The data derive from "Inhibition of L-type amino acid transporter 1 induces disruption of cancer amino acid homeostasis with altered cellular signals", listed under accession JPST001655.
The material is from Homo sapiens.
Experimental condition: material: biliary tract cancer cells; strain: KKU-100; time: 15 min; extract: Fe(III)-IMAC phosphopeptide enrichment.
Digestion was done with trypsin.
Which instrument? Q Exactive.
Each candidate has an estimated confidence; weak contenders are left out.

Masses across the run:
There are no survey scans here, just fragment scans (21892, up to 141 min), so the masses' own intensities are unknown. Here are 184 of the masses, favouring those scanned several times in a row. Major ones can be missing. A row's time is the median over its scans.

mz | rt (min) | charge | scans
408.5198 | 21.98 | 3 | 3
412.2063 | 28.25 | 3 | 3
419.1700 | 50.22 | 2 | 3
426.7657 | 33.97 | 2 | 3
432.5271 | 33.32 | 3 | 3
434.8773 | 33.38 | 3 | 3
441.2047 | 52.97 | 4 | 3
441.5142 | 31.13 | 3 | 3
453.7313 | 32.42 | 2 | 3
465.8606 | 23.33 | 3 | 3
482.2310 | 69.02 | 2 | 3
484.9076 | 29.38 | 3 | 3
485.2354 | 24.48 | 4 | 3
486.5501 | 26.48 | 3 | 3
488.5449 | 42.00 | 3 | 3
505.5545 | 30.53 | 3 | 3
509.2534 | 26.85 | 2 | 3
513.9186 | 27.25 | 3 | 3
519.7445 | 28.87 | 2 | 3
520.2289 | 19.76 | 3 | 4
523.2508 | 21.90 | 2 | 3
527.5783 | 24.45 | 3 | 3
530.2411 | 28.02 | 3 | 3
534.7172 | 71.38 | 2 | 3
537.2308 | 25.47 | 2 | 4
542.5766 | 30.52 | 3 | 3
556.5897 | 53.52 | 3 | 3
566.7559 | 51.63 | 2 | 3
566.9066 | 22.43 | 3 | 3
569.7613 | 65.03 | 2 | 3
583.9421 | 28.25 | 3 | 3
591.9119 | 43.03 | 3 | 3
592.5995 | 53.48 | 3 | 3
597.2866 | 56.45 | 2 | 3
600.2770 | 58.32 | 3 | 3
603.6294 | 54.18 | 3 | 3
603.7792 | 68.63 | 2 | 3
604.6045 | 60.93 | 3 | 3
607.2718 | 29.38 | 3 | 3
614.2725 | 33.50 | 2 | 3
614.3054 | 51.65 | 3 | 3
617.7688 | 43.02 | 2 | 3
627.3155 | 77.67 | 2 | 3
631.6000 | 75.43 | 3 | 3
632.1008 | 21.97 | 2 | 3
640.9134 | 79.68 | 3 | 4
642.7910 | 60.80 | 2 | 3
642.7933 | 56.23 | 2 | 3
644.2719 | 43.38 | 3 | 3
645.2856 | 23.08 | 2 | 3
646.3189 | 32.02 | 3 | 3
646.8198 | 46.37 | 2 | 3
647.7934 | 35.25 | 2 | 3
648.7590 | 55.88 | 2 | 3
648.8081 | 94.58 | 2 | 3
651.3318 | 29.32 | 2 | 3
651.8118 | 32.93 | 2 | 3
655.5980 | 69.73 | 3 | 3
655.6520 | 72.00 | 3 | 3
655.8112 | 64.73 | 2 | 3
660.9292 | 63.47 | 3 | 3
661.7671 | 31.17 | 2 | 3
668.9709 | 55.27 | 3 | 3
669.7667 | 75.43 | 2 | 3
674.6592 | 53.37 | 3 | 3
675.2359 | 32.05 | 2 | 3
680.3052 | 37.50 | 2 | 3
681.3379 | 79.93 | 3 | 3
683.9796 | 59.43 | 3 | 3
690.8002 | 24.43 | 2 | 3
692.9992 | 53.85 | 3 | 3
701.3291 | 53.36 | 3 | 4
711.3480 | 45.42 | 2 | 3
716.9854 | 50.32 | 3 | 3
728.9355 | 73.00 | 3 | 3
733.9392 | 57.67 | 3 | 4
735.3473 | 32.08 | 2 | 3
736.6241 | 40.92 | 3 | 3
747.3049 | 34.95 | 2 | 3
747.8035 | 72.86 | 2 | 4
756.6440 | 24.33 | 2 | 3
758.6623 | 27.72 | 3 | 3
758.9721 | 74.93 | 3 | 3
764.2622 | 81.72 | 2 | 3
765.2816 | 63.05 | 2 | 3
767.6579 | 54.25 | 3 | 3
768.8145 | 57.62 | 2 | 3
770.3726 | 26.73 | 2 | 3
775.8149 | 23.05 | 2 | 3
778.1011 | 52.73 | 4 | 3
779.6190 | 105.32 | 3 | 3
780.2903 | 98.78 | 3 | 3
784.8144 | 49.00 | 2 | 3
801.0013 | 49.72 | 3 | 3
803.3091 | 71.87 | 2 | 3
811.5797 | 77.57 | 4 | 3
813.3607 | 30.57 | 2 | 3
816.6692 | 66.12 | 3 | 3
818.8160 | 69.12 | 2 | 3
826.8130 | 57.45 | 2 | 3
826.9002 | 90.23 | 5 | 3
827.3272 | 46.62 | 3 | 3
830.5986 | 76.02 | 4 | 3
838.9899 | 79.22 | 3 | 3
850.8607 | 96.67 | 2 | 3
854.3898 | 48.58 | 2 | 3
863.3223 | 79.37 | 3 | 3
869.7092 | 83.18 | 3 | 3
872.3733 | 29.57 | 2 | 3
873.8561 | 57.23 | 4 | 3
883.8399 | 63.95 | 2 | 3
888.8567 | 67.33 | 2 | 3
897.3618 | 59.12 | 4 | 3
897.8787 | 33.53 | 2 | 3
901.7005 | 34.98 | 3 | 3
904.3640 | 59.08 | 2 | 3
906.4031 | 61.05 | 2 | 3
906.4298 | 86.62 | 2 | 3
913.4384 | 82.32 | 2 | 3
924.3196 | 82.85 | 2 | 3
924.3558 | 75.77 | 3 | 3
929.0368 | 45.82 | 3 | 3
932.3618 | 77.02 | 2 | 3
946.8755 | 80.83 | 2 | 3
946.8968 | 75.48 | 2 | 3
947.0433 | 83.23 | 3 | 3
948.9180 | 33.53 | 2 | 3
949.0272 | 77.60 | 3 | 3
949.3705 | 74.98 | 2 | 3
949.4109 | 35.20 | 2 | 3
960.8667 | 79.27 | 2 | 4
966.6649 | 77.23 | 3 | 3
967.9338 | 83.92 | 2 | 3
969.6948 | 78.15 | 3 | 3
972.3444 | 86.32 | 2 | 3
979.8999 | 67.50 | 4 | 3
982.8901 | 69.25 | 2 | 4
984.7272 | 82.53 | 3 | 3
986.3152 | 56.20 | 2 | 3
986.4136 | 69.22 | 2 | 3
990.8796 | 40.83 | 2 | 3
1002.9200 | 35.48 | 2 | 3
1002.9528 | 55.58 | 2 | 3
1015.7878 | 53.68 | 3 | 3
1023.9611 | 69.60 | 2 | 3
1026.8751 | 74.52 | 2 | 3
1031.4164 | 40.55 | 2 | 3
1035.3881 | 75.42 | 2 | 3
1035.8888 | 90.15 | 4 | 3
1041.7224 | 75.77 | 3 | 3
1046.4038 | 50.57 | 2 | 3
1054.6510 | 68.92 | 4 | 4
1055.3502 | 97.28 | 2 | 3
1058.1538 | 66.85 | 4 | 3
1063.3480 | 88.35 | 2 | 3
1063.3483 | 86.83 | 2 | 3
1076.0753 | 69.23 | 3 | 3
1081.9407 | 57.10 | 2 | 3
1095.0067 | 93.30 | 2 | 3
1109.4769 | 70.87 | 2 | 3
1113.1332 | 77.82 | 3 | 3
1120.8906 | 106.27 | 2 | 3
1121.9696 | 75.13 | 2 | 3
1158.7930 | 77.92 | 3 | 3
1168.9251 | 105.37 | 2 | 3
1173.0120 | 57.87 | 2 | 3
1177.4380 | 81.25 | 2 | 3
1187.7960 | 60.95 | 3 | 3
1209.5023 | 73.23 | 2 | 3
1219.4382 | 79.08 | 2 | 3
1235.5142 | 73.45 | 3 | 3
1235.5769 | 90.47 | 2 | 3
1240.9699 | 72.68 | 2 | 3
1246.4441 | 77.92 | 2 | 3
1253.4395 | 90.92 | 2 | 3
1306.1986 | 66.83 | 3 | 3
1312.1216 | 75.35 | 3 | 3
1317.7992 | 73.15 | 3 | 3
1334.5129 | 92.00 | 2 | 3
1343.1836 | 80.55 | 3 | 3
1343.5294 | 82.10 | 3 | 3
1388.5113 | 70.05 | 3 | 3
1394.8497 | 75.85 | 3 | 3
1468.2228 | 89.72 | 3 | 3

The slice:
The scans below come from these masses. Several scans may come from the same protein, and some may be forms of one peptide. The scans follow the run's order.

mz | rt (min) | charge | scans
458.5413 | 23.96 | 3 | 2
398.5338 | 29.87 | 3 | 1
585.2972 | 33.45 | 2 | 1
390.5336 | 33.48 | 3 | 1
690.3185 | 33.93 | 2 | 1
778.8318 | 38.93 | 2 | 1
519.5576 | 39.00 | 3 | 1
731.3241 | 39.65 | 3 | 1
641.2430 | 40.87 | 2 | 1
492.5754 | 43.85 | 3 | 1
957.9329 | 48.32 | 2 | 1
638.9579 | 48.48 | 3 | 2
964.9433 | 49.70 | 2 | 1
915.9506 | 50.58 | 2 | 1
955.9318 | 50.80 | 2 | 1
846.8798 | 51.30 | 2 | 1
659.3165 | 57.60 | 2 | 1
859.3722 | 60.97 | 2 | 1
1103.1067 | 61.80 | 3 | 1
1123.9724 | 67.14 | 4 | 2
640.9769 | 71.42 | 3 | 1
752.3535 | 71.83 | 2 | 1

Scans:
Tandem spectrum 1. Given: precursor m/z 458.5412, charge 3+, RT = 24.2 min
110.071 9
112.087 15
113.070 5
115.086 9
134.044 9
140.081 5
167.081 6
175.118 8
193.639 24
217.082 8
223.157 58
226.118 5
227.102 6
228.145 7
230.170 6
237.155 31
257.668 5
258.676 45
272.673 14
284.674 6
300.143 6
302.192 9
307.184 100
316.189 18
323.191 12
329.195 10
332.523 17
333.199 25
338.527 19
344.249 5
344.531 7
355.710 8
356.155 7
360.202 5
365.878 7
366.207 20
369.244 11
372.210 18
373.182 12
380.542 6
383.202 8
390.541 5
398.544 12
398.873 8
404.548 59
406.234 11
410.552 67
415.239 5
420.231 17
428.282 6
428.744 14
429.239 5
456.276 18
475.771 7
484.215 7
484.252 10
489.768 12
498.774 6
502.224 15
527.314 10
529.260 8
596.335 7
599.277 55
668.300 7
Fragment annotation:
307.184: b4-H3PO4++
599.277: y5-CH4SO+
237.155: b2++
193.639: b1++
456.276: b2-NH3+
420.231: b6-H3PO4++
112.087: R-NH3 immonium
502.224: y4-CH4SO+
272.673: b3++
373.182: y3-CH4SO+
527.314: b3-NH3+
134.044: y1+
217.082: y2-CH4SO+
383.202: int(PER)
355.710: b5-H3PO4++
230.170: intact tag
Best match: (tmt)-RSAS(ph)PERM(ox)D, confident
From: Serine/arginine-rich splicing factor 7 (SRSF7, Q16629)

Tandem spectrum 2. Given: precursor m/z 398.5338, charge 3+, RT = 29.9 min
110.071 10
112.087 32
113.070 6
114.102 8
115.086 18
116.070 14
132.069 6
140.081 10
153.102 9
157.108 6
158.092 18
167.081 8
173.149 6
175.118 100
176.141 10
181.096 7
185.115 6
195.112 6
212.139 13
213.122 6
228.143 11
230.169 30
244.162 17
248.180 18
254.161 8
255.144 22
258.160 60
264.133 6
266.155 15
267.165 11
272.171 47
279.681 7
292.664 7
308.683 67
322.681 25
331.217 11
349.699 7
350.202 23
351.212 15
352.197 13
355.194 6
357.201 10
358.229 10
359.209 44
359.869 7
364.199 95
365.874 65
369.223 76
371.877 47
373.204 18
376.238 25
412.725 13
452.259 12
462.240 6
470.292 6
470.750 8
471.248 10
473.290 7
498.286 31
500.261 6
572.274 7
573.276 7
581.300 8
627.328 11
Fragment annotation:
175.118: y1+
364.199: b4-H3PO4++
369.223: y3+
365.874: precursor-H3PO4+++
258.160: b2++
272.171: y2+
359.209: b1+
112.087: R-NH3 immonium
498.286: b2-NH3+
230.169: intact tag
322.681: b3++
255.144: y2-NH3+
158.092: y1-NH3+
351.212: y3-H2O+
412.725: b5-H3PO4++
352.197: y3-NH3+
452.259: y4-H3PO4+
627.328: b3-NH3+
331.217: a1+
581.300: y5-H3PO4+
254.161: y2-H2O+
157.108: y1-H2O+
185.115: y3++
195.112: int(PP)
Best match: (tmt)-ERET(ph)PPR, confident
From: Splicing factor, proline- and glutamine-rich (SFPQ, P23246)

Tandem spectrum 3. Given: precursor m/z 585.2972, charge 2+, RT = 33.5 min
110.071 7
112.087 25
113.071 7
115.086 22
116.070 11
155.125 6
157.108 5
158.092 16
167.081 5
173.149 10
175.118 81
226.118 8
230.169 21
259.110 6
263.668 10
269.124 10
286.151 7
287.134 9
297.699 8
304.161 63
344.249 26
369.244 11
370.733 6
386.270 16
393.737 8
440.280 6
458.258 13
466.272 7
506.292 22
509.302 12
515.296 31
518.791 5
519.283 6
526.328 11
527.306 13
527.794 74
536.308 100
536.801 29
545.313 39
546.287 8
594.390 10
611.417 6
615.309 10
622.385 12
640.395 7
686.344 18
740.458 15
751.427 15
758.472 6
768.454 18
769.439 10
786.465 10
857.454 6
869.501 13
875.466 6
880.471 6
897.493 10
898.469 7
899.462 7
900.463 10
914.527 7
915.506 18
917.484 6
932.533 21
Fragment annotation:
536.308: precursor-H3PO4++
175.118: y1+
304.161: y2+
112.087: R-NH3 immonium
230.169: intact tag
768.454: b5-H3PO4+
686.344: y6-H3PO4+
386.270: b1+
158.092: y1-NH3+
526.328: b3-H3PO4+
615.309: y5-H3PO4+
897.493: b6-H3PO4+
287.134: y2-NH3+
546.287: y4+
286.151: y2-H2O+
440.280: b2-NH3+
157.108: y1-H2O+
Best match: (tmt)-RAS(ph)LEER, confident
From: Peroxisome biogenesis factor 10 (PEX10, O60683)

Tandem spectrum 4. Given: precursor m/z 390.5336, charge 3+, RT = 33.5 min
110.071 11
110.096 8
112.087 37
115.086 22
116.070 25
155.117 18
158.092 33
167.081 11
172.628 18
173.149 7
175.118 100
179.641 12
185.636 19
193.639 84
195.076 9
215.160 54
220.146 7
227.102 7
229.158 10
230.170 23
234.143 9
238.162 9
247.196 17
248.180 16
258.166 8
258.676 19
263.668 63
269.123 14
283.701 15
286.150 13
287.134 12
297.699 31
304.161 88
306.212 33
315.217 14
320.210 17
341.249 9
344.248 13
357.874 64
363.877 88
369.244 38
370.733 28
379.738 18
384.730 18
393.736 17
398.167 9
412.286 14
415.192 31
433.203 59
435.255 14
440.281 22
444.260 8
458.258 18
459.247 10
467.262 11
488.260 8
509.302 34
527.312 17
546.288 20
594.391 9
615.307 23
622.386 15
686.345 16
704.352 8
Same neutral mass as scan 3, at another charge and at about the same time. The peaks in common include scan 3's y1+, y2+ and y4+.
Fragment annotation:
175.118: y1+
304.161: y2+
193.639: b1++
357.874: precursor-H3PO4+++
263.668: b3-H3PO4++
433.203: y3+
112.087: R-NH3 immonium
158.092: y1-NH3+
415.192: y3-H2O+
615.307: y5-H3PO4+
230.170: intact tag
440.281: b2-NH3+
546.288: y4+
384.730: b5-H3PO4++
320.210: b4-H3PO4++
686.345: y6-H3PO4+
286.150: y2-H2O+
287.134: y2-NH3+
229.158: b2++
Best match: (tmt)-RAS(ph)LEER, confident
From: Peroxisome biogenesis factor 10 (PEX10, O60683)

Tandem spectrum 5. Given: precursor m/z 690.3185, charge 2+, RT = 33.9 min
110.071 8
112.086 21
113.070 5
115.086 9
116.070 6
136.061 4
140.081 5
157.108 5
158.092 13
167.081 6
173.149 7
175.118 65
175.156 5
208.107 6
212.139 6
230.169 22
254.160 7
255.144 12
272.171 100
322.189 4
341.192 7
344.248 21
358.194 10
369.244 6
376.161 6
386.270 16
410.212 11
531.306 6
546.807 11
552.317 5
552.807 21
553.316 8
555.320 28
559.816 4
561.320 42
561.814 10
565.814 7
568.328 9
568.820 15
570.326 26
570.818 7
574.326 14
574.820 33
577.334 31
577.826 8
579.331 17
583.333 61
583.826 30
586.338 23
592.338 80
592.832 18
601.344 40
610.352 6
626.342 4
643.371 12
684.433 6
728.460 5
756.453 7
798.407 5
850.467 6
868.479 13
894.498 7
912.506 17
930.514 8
Fragment annotation:
272.171: y2+
175.118: y1+
230.169: intact tag
112.086: R-NH3 immonium
386.270: b1+
158.092: y1-NH3+
255.144: y2-NH3+
643.371: b4-H3PO4+
254.160: y2-H2O+
341.192: y3-H3PO4+
756.453: b5-H3PO4+
157.108: y1-H2O+
322.189: b4-H3PO4++
Best match: (tmt)-RSTS(ph)LSS(ph)PR, tentative or (tmt)-RS(ph)TSLSS(ph)PR, doubtful or (tmt)-RST(ph)SLSS(ph)PR, doubtful
The fragments leave the site open.
From: E3 ubiquitin-protein ligase Topors (TOPORS, Q9NS56)

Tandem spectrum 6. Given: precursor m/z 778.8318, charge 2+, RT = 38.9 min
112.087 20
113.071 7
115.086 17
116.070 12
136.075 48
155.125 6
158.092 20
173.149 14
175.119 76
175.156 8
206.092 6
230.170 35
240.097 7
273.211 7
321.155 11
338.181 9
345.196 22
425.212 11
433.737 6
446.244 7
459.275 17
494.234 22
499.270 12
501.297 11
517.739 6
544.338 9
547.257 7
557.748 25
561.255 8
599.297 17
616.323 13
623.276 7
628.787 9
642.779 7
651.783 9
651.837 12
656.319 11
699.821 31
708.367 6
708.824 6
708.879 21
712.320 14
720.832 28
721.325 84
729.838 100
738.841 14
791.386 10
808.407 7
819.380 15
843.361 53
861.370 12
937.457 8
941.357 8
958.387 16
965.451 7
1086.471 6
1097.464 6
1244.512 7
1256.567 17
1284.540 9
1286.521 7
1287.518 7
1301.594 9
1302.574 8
Fragment annotation:
729.838: precursor-H3PO4++
175.119: y1+
843.361: y7-H3PO4+
136.075: Y immonium
230.170: intact tag
557.748: y9-H3PO4++
494.234: y4-H3PO4+
345.196: b1+
112.087: R-NH3 immonium
158.092: y1-NH3+
599.297: b3-NH3+
958.387: y8-H3PO4+
819.380: b5-NH3+
616.323: b3+
501.297: b2+
321.155: y2-NH3+
656.319: b4-NH3+
425.212: y3+
338.181: y2+
561.255: b8-H3PO4++
937.457: a6+
965.451: b6+
623.276: y5-H3PO4+
517.739: b7-H3PO4++
Best match: (tmt)-DRDGYES(ph)SYR, fairly confident
From: E3 ubiquitin-protein ligase Topors (TOPORS, Q9NS56)

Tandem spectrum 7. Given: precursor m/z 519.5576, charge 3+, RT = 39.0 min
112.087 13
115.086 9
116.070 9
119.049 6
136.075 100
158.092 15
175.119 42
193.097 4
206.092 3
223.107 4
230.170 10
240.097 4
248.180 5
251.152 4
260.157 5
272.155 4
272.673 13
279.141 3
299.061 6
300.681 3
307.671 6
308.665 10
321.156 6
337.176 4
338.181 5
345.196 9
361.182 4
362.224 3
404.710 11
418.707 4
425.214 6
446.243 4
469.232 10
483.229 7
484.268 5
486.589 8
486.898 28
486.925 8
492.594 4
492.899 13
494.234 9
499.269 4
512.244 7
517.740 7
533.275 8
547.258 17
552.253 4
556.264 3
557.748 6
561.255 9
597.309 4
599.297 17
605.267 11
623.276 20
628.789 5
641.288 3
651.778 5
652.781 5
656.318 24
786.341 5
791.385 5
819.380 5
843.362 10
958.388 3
Same neutral mass as scan 6, at another charge and at about the same time. The peaks in common include that scan's b1+, y1+, y2+ and y3+.
Fragment annotation:
136.075: Y immonium
175.119: y1+
486.898: precursor-H3PO4+++
656.318: b4-NH3+
623.276: y5-H3PO4+
599.297: b3-NH3+
158.092: y1-NH3+
112.087: R-NH3 immonium
230.170: intact tag
308.665: b3++
843.362: y7-H3PO4+
561.255: b8-H3PO4++
494.234: y4-H3PO4+
345.196: b1+
483.229: b6++
517.740: b7-H3PO4++
321.156: y2-NH3+
425.214: y3+
557.748: y9-H3PO4++
338.181: y2+
484.268: b2-NH3+
786.341: y6-H3PO4+
819.380: b5-NH3+
251.152: b2++
337.176: b4++
418.707: b5++
958.388: y8-H3PO4+
Best match: (tmt)-DRDGYES(ph)SYR, confident
From: E3 ubiquitin-protein ligase Topors (TOPORS, Q9NS56)

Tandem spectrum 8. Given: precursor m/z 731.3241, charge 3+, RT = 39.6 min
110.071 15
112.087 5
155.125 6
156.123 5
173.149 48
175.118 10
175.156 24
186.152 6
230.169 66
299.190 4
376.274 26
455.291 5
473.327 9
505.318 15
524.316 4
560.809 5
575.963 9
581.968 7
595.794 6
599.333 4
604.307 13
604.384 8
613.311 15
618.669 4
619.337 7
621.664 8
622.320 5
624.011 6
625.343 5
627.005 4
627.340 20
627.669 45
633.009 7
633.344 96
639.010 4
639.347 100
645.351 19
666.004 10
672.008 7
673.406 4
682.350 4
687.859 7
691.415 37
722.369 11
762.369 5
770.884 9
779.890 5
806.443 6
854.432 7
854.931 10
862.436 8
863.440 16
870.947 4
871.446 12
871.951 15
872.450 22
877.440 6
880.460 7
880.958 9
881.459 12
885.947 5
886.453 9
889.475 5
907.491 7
Fragment annotation:
230.169: intact tag
691.415: y4+
376.274: y1+
505.318: y2+
604.384: y3+
907.491: y6+
687.859: y11-H3PO4++
806.443: y5+
112.087: R-NH3 immonium
889.475: y6-H2O+
560.809: y8++
455.291: b2-H3PO4+
673.406: y4-H2O+
Best match: (tmt)-S(ph)RS(ph)GS(ph)QGRTDSVEK(tmt), tentative or (tmt)-S(ph)RS(ph)GSQGRT(ph)DSVEK(tmt), doubtful
The fragments leave the site open.
From: Pre-mRNA-splicing factor 38B (PRPF38B, Q5VTL8), if the peptide is right

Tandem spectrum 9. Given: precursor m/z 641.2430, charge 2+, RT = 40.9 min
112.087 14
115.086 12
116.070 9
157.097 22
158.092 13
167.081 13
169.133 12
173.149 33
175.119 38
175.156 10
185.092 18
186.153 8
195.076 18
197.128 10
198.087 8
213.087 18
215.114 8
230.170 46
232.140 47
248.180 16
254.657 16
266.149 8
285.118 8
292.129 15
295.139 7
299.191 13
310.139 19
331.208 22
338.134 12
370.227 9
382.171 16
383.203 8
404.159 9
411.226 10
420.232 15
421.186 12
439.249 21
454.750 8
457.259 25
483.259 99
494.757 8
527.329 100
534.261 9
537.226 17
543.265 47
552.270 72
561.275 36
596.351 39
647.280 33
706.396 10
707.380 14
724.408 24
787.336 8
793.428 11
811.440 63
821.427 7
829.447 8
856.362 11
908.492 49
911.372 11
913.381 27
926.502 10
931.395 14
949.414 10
Fragment annotation:
230.170: intact tag
647.280: y5+
537.226: b3-H3PO4+
112.087: R-NH3 immonium
421.186: y3+
404.159: y3-NH3+
370.227: b2-H3PO4+
787.336: y7-H3PO4+
Best match: (tmt)-S(ph)AS(ph)PERMD, fairly confident
From: Serine/arginine-rich splicing factor 7 (SRSF7, Q16629)

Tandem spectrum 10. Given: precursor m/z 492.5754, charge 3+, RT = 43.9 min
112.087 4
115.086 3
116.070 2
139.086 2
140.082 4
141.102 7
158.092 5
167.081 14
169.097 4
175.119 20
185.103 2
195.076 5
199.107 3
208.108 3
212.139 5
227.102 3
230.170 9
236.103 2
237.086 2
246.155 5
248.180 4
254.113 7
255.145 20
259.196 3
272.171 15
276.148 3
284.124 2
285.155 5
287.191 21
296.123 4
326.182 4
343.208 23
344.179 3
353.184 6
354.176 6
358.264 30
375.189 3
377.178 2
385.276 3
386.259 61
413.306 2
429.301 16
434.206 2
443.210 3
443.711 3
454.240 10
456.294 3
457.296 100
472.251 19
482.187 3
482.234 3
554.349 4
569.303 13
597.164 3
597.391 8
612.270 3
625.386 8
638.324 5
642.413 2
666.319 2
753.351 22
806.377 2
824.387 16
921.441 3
Fragment annotation:
457.296: b3+
386.259: b2+
358.264: a2+
343.208: y3+
753.351: y7-H3PO4+
287.191: b1+
175.119: y1+
255.145: y2-NH3+
472.251: y4+
824.387: y8-H3PO4+
429.301: a3+
272.171: y2+
569.303: y5+
454.240: y4-H2O+
230.170: intact tag
625.386: b5+
597.391: a5+
141.102: int(AP-CO)
158.092: y1-NH3+
285.155: y5++
638.324: y6-H3PO4+
112.087: R-NH3 immonium
169.097: int(AP)
554.349: b4+
326.182: y3-NH3+
259.196: a1+
199.107: int(PE-CO)
227.102: int(PE)
921.441: y9-H3PO4+
276.148: y5-H2O++
284.124: int(PAD)
377.178: y7-H3PO4++
Best match: (tmt)-GVAPADS(ph)PEAPR, confident
From: Ankyrin repeat and IBR domain-containing protein 1 (ANKIB1, Q9P2G1)

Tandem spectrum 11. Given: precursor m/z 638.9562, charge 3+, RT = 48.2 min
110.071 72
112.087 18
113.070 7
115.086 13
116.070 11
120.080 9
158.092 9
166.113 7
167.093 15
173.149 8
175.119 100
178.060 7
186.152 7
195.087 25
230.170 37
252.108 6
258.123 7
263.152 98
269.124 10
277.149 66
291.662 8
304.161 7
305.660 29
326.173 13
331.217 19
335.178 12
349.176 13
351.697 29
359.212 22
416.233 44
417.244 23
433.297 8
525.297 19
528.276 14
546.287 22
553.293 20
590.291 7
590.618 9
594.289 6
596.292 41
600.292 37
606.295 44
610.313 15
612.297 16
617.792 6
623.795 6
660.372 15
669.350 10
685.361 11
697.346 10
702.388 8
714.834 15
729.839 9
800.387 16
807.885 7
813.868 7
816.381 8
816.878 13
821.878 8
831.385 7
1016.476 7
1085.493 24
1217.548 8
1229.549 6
Fragment annotation:
175.119: y1+
110.071: H immonium
277.149: b3++
606.295: precursor-H3PO4+++
416.233: b2+
230.170: intact tag
305.660: b4++
351.697: y5++
195.087: int(GH)
417.244: y3+
359.212: b1+
546.287: y4+
553.293: b3+
525.297: a3+
331.217: a1+
112.087: R-NH3 immonium
800.387: y6-NH3+
610.313: b4+
167.093: int(GH-CO)
528.276: y4-H2O+
349.176: b5++
685.361: y5-NH3+
669.350: a5+
697.346: b5+
158.092: y1-NH3+
120.080: F immonium
729.839: y13-H3PO4++
702.388: y5+
821.878: b13-H3PO4++
304.161: y2+
252.108: int(GHG)
Best match: (tmt)-EGHGSS(ph)SFDRELER, tentative or (tmt)-EGHGSSS(ph)FDRELER, doubtful
The fragments leave the site open.
From: Pre-mRNA-splicing factor 38B (PRPF38B, Q5VTL8)

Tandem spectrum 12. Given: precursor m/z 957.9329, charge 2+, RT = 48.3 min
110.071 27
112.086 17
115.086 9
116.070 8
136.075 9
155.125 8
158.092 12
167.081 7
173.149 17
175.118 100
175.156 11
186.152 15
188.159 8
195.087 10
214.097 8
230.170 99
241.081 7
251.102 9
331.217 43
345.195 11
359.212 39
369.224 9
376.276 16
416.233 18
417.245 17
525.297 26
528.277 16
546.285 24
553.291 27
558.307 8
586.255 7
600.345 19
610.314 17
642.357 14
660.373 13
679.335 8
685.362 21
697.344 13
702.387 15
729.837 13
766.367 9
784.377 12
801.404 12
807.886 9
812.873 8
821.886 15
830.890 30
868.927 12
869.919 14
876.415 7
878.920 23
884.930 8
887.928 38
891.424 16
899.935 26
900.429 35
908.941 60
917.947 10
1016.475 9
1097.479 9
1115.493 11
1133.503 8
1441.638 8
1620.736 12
Fragment annotation:
175.118: y1+
230.170: intact tag
908.941: precursor-H3PO4++
331.217: a1+
359.212: b1+
110.071: H immonium
553.291: b3+
525.297: a3+
546.285: y4+
685.362: y5-NH3+
416.233: b2+
417.245: y3+
610.314: b4+
112.086: R-NH3 immonium
528.277: y4-H2O+
702.387: y5+
821.886: b13-H3PO4++
729.837: y13-H3PO4++
697.344: b5+
784.377: b6+
158.092: y1-NH3+
1115.493: b9-H3PO4+
195.087: int(GH)
766.367: b6-H2O+
679.335: b5-H2O+
Best match: (tmt)-EGHGSSS(ph)FDRELER, fairly confident or (tmt)-EGHGSS(ph)SFDRELER, doubtful
The fragments leave the site open.
From: Pre-mRNA-splicing factor 38B (PRPF38B, Q5VTL8)

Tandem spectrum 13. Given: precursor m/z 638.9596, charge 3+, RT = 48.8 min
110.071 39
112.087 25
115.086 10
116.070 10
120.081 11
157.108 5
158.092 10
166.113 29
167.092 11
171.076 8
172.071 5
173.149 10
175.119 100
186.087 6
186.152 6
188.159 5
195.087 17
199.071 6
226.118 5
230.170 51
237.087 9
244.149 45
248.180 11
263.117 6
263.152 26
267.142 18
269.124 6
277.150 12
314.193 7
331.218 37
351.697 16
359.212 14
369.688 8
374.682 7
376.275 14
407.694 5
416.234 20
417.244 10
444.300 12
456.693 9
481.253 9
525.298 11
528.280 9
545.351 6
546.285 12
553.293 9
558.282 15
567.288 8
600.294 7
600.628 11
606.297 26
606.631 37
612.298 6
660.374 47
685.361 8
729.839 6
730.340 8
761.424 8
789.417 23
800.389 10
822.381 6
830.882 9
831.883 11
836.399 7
Fragment annotation:
175.119: y1+
230.170: intact tag
110.071: H immonium
606.631: precursor-H3PO4+++ isotope
331.218: a1+
606.297: precursor-H3PO4+++
112.087: R-NH3 immonium
416.234: b2+
351.697: y5++
359.212: b1+
277.150: b3++
546.285: y4+
525.298: a3+
120.081: F immonium
158.092: y1-NH3+
417.244: y3+
800.389: y6-NH3+
553.293: b3+
528.280: y4-H2O+
685.361: y5-NH3+
730.340: y13-H3PO4++ isotope
729.839: y13-H3PO4++
157.108: y1-H2O+
Best match: (tmt)-EGHGS(ph)SSFDRELER, tentative or (tmt)-EGHGSS(ph)SFDRELER, doubtful or (tmt)-EGHGSSS(ph)FDRELER, doubtful
The fragments leave the site open.
From: Pre-mRNA-splicing factor 38B (PRPF38B, Q5VTL8)

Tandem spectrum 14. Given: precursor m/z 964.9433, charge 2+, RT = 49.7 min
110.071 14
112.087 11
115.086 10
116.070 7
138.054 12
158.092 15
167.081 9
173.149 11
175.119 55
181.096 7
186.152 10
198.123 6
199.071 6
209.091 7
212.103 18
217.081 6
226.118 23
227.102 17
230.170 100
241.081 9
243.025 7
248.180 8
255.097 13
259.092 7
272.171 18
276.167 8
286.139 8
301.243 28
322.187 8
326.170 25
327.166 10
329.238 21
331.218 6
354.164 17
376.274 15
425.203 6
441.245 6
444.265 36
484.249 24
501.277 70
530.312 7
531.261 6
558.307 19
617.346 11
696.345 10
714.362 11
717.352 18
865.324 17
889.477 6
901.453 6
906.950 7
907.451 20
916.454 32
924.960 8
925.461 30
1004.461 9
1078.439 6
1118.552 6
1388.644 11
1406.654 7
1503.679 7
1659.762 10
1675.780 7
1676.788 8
Fragment annotation:
230.170: intact tag
501.277: y4+
175.119: y1+
444.265: b2+
301.243: a1+
484.249: y4-NH3+
329.238: b1+
558.307: b3+
717.352: y6+
158.092: y1-NH3+
714.362: b5-H3PO4+
112.087: R-NH3 immonium
327.166: int(PQT)
1004.461: y9+
276.167: y2+
530.312: a3+
Best match: (tmt)-VDNS(ph)SLTGESEPQTR, tentative or (tmt)-VDNSS(ph)LTGESEPQTR, tentative
The fragments leave the site open.
From: Sodium/potassium-transporting ATPase subunit alpha-1 (ATP1A1, P05023) (or a close relative)

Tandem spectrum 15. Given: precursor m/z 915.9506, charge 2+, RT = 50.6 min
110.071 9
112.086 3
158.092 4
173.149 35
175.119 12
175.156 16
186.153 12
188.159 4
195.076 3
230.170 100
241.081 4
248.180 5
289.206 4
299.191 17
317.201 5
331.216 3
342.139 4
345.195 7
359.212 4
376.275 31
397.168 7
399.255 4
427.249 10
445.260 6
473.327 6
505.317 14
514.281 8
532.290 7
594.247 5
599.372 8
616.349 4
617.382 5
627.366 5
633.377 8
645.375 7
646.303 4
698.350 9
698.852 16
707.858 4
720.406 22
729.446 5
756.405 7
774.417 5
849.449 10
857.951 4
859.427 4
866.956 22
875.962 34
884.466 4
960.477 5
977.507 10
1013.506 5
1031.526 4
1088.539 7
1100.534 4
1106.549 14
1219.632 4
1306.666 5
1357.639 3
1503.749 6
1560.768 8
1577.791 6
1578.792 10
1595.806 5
Fragment annotation:
230.170: intact tag
376.275: y1+
866.956: precursor-H3PO4++
720.406: y4+
505.317: y2+
1106.549: y7+
849.449: y5+
977.507: y6+
427.249: b2-H3PO4+
514.281: b3-H3PO4+
633.377: y3+
756.405: b5-H3PO4+
397.168: b1+
1088.539: y7-H2O+
960.477: y6-NH3+
594.247: b3-H2O+
1013.506: b7-H3PO4+
1306.666: y9+
627.366: b4-H3PO4+
1219.632: y8+
1100.534: b8-H3PO4+
884.466: b6-H3PO4+
616.349: y3-NH3+
1357.639: b10-H3PO4+
Best match: (tmt)-S(ph)QSIEQESQEK(tmt), fairly confident
From: Pre-mRNA-splicing factor 38B (PRPF38B, Q5VTL8)

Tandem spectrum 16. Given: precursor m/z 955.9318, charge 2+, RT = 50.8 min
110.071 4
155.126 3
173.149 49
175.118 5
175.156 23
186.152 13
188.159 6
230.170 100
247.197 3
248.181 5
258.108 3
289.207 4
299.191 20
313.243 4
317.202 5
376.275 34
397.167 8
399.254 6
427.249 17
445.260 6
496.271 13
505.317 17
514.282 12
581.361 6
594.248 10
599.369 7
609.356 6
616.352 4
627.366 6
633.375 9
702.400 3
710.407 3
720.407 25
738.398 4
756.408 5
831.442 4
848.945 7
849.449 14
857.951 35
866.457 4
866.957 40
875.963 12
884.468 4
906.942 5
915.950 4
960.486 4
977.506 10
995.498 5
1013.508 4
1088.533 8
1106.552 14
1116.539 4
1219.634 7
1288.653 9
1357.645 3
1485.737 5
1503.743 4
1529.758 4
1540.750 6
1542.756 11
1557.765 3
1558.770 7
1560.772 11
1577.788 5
Relative to scan 15, the neutral mass is about 79.96 Da heavier. Shared peaks include scan 15's y1+, y2+, y3+, y4+, y5+, y6+, y7+ and y8+.
Fragment annotation:
230.170: intact tag
376.275: y1+
720.407: y4+
505.317: y2+
427.249: b2-H3PO4+
849.449: y5+
1106.552: y7+
977.506: y6+
594.248: b3-H3PO4+
1288.653: y9-H3PO4+
633.375: y3+
1088.533: y7-H2O+
397.167: b1+
1219.634: y8+
906.942: precursor-H3PO4++
831.442: y5-H2O+
960.486: y6-NH3+
616.352: y3-NH3+
702.400: y4-H2O+
Best match: (tmt)-S(ph)QS(ph)IEQESQEK(tmt), fairly confident
From: Pre-mRNA-splicing factor 38B (PRPF38B, Q5VTL8)

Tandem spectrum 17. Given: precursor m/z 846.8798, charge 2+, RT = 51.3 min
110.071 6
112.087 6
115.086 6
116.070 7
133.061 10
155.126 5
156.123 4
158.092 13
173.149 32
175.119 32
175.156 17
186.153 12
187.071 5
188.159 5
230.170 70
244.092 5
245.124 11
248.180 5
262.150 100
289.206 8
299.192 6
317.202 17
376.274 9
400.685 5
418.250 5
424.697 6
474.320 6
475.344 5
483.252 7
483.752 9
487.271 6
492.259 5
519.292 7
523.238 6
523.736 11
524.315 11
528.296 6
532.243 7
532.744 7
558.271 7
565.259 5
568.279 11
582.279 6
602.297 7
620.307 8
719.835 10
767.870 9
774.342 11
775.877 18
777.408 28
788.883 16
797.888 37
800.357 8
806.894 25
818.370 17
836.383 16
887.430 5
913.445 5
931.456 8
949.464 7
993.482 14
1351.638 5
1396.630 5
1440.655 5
Fragment annotation:
262.150: y2+
230.170: intact tag
797.888: precursor-H3PO4++
175.119: y1+
777.408: y7+
317.202: b1+
818.370: b6-H3PO4+
993.482: y9+
158.092: y1-NH3+
245.124: y2-NH3+
289.206: a1+
931.456: b7-H3PO4+
602.297: b4-H3PO4+
487.271: b3-H3PO4+
112.087: R-NH3 immonium
565.259: y5+
418.250: b2+
Best match: (tmt)-STS(ph)DTDLVTSDSR, fairly confident
From: E3 ubiquitin-protein ligase HECW1 (HECW1, Q76N89)

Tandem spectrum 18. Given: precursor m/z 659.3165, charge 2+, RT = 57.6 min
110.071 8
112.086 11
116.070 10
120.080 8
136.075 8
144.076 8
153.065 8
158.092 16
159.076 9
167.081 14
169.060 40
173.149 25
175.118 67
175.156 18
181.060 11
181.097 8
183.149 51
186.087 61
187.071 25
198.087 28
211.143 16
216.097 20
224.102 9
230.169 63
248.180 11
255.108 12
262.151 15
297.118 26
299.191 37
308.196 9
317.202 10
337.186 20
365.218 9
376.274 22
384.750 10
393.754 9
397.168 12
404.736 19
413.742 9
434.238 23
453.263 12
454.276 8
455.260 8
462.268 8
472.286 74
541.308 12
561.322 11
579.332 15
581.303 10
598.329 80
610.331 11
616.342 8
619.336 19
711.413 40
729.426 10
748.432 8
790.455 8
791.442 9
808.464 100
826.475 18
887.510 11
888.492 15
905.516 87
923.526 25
Fragment annotation:
808.464: y8-H3PO4+
905.516: y9-H3PO4+
598.329: y6-H3PO4+
472.286: y4+
175.118: y1+
183.149: int(PL-CO)
711.413: y7-H3PO4+
169.060: b2-H2O+
198.087: int(SQ-H2O)
297.118: b3-H2O+
187.071: b2+
216.097: int(SQ)
404.736: y8-H3PO4++
211.143: int(PL)
158.092: y1-NH3+
262.151: y2+
541.308: y5-H3PO4+
453.263: y9-H3PO4++
610.331: precursor-H3PO4++
112.086: R-NH3 immonium
365.218: int(PPLG)
159.076: a2+
308.196: int(PPL)
455.260: y4-NH3+
454.276: y4-H2O+
Best match: (ac)-GSQPPLGS(ph)PLSR, confident
From: E3 ubiquitin-protein ligase Topors (TOPORS, Q9NS56)

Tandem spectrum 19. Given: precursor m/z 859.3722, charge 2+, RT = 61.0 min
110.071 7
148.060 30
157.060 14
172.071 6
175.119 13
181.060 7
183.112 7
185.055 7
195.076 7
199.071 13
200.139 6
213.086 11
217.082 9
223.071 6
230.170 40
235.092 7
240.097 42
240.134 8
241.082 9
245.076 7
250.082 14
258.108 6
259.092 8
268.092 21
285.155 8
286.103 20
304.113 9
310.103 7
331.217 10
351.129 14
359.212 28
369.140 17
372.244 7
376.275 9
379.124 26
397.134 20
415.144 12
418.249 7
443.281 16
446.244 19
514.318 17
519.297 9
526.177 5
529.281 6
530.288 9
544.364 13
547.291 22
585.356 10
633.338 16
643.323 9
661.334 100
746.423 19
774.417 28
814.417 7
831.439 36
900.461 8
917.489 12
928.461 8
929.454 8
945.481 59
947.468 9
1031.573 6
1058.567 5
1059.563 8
Fragment annotation:
661.334: b4+
945.481: b7+
230.170: intact tag
831.439: b6+
148.060: y1+
359.212: b1+
774.417: b5+
547.291: b3+
446.244: b2+
746.423: a5+
633.338: a4+
917.489: a7+
331.217: a1+
217.082: y2-H2O+
519.297: a3+
241.082: int(EE-H2O)
304.113: y3-H3PO4+
643.323: b4-H2O+
285.155: int(NLG)
928.461: b7-NH3+
259.092: int(EE)
235.092: y2+
814.417: b6-NH3+
418.249: a2+
172.071: int(GN)
529.281: b3-H2O+
1058.567: b8+
Best match: (tmt)-ESTNLGNLEES(ph)SE, tentative or (tmt)-ESTNLGNLEESS(ph)E, tentative
The fragments leave the site open.
From: Rab proteins geranylgeranyltransferase component A 1 (CHM, P24386)

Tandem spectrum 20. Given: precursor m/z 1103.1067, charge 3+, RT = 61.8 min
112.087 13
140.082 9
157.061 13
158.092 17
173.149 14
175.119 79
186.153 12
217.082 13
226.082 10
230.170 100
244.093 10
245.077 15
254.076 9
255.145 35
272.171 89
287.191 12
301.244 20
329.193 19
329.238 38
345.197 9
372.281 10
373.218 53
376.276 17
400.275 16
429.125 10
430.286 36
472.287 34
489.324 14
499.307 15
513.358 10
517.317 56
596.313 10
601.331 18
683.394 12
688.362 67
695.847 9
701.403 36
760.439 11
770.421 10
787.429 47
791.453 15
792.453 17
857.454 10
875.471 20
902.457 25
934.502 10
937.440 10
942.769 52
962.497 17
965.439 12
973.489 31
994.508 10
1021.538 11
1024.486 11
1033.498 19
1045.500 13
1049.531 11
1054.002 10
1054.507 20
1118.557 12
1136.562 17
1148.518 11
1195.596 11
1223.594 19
Fragment annotation:
230.170: intact tag
272.171: y2+
175.119: y1+
688.362: y6+
517.317: b3+
373.218: y3+
787.429: y7+
329.238: b1+
701.403: b5+
430.286: b2+
255.145: y2-NH3+
472.287: y4+
973.489: y9+
902.457: y8+
301.244: a1+
875.471: b7+
1223.594: b11+
601.331: y5+
158.092: y1-NH3+
1136.562: b10+
962.497: b8+
245.077: int(DE)
499.307: b3-H2O+
489.324: a3+
217.082: int(SE)
112.087: R-NH3 immonium
683.394: b5-H2O+
1118.557: b10-H2O+
1195.596: a11+
1049.531: b9+
1021.538: a9+
857.454: b7-H2O+
770.421: b6-H2O+
934.502: a8+
Best match: (tmt)-VTSPSSSSSSSSSDS(ph)ES(ph)DDEADVSEVTPR, doubtful or (tmt)-VTSPSSSSSSSSS(ph)DSES(ph)DDEADVSEVTPR, doubtful or (tmt)-VTSPSSSSSSSSS(ph)DS(ph)ESDDEADVSEVTPR, doubtful or (tmt)-VTSPSSSSSSSS(ph)SDSES(ph)DDEADVSEVTPR, doubtful
The fragments leave the site open.
From: Isoform 2 of NADH dehydrogenase [ubiquinone] flavoprotein 3, mitochondrial (NDUFV3, P56181-2), if the peptide is right

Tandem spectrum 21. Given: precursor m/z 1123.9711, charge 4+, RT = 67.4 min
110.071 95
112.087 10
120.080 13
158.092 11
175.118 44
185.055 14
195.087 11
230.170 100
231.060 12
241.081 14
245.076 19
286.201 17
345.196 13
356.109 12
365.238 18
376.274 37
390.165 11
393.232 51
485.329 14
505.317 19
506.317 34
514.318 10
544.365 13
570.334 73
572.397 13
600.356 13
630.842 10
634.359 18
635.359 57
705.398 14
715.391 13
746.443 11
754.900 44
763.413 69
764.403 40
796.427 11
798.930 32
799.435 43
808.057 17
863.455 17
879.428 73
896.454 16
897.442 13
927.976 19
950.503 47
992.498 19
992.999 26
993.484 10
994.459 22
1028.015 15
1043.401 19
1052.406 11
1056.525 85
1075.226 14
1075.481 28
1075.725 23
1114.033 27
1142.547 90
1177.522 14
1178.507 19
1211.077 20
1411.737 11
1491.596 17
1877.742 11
Fragment annotation:
230.170: intact tag
110.071: H immonium
1142.547: y24++
1056.525: y22++
879.428: b5+
570.334: y6+
763.413: y16++
635.359: b3+
393.232: b1+
950.503: y10+
754.900: y16-NH3++
175.118: y1+
799.435: y17++ isotope
764.403: b4+
506.317: b2+
798.930: y17++
1114.033: y23++
992.999: y20++ isotope
1211.077: y25++
992.498: y20++
245.076: int(ED)
927.976: y19++
365.238: a1+
863.455: y18++
1028.015: y21++
1177.522: b8-H3PO4+
1411.737: y15-NH3+
796.427: y8+
158.092: y1-NH3+
195.087: int(HG)
112.087: R-NH3 immonium
630.842: y13++
Best match: (tmt)-YLEEDNS(ph)DES(ph)DAEGEHGDGAEEEAPPAGPRPGPEPAGLGR, confident
From: Protein unc-93 homolog B1 (UNC93B1, Q9H1C4)

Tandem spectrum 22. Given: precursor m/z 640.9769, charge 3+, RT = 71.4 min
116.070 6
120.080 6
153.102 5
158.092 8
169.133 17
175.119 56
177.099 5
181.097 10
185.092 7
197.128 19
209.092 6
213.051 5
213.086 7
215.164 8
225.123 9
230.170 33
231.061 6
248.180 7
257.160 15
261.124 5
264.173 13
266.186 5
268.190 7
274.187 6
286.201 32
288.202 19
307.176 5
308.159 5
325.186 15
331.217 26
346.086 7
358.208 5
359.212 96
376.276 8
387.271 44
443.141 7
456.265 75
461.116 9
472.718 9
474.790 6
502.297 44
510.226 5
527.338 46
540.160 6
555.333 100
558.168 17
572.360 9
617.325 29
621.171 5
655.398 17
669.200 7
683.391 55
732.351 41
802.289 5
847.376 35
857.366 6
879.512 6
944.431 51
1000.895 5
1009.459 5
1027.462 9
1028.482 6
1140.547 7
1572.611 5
Fragment annotation:
555.333: b3+
359.212: b1+
456.265: b2+
175.119: y1+
683.391: b4+
944.431: y8+
527.338: a3+
502.297: y4+
387.271: y3+
732.351: y6+
847.376: y7+
230.170: intact tag
617.325: y5+
331.217: a1+
197.128: int(PV)
655.398: a4+
169.133: int(PV-CO)
558.168: int(PDDDD)
257.160: y2-NH3+
325.186: int(PVQ)
1027.462: y9-H3PO4+
461.116: int(DDDD)
472.718: y8++
158.092: y1-NH3+
1140.547: y10-H3PO4+
443.141: int(PDDD)
346.086: int(DDD)
185.092: int(PD-CO)
213.086: int(PD)
879.512: b6-H3PO4+
231.061: int(DD)
274.187: y2+
Best match: (tmt)-EPVQLT(ph)PDDDDIVR, confident
From: Protein kinase C iota type (PRKCI, P41743)

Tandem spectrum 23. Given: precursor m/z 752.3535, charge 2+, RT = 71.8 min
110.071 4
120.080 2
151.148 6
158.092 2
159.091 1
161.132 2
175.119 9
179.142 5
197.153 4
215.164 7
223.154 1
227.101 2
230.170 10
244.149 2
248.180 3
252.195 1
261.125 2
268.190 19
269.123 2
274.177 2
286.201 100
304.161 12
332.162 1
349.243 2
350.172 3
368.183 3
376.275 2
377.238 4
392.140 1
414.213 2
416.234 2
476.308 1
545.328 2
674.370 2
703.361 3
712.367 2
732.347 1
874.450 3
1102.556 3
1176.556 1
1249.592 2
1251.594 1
Fragment annotation:
304.161: y2+
230.170: intact tag
175.119: y1+
377.238: b1+
703.361: precursor-H3PO4++
874.450: b6-H3PO4+
1102.556: b8-H3PO4+
349.243: a1+
545.328: b3-H3PO4+
674.370: b4-H3PO4+
120.080: F immonium
158.092: y1-NH3+
476.308: b2+
732.347: y6+
Best match: (tmt)-FVS(ph)EAELDER, fairly confident
From: PSME3-interacting protein (PSME3IP1, Q9GZU8)

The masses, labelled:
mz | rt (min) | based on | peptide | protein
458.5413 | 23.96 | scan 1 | (tmt)-RSAS(ph)PERM(ox)D | SRSF7
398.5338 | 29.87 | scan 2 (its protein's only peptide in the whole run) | (tmt)-ERET(ph)PPR | SFPQ (rests on one peptide)
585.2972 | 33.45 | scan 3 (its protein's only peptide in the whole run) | (tmt)-RAS(ph)LEER | PEX10 (rests on one peptide)
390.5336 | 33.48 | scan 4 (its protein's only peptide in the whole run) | (tmt)-RAS(ph)LEER | PEX10 (rests on one peptide)
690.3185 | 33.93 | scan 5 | (tmt)-RSTS(ph)LSS(ph)PR (site uncertain) | TOPORS
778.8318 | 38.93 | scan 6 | (tmt)-DRDGYES(ph)SYR | TOPORS
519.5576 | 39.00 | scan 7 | (tmt)-DRDGYES(ph)SYR | TOPORS
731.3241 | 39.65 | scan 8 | (tmt)-S(ph)RS(ph)GS(ph)QGRTDSVEK(tmt) (uncertain) | PRPF38B, if the peptide is right
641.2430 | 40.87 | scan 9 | (tmt)-S(ph)AS(ph)PERMD | SRSF7
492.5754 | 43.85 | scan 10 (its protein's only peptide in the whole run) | (tmt)-GVAPADS(ph)PEAPR | ANKIB1 (rests on one peptide)
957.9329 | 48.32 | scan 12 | (tmt)-EGHGSSS(ph)FDRELER (site uncertain) | PRPF38B
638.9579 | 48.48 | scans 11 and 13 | (tmt)-EGHGSS(ph)SFDRELER (site uncertain) | PRPF38B
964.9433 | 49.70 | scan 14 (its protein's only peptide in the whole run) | (tmt)-VDNS(ph)SLTGESEPQTR (site uncertain) | ATP1A1 (or a close relative) (rests on one peptide)
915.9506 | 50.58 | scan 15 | (tmt)-S(ph)QSIEQESQEK(tmt) | PRPF38B
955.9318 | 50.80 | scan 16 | (tmt)-S(ph)QS(ph)IEQESQEK(tmt) | PRPF38B
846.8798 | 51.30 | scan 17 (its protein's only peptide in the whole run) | (tmt)-STS(ph)DTDLVTSDSR | HECW1 (rests on one peptide)
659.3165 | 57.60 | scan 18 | (ac)-GSQPPLGS(ph)PLSR | TOPORS
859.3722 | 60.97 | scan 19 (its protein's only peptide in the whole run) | (tmt)-ESTNLGNLEES(ph)SE (site uncertain) | CHM (rests on one peptide)
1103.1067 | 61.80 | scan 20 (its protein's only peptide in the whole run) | (tmt)-VTSPSSSSSSSSSDS(ph)ES(ph)DDEADVSEVTPR (only a guess) | NDUFV3, if the peptide is right (rests on one peptide)
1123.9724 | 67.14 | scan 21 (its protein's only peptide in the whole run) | (tmt)-YLEEDNS(ph)DES(ph)DAEGEHGDGAEEEAPPAGPRPGPEPAGLGR | UNC93B1 (rests on one peptide)
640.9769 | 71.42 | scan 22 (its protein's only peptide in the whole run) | (tmt)-EPVQLT(ph)PDDDDIVR | PRKCI (rests on one peptide)
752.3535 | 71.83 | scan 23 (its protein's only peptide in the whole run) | (tmt)-FVS(ph)EAELDER | PSME3IP1 (rests on one peptide)

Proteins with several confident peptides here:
- Scans 1 and 9: 2 peptides of Serine/arginine-rich splicing factor 7 (SRSF7, Q16629). These scans cover residues 230-238 of its 238 residues.
- Scans 5, 6, 7 and 18: 3 peptides of E3 ubiquitin-protein ligase Topors (TOPORS, Q9NS56). These scans cover residues 2-13, 564-572 and 712-721 of its 1045 residues.
- Scans 11, 12, 13, 15 and 16: 2 peptides of Pre-mRNA-splicing factor 38B (PRPF38B, Q5VTL8). These scans cover residues 284-297 and 527-537 of its 546 residues. Scan 8 may belong here too.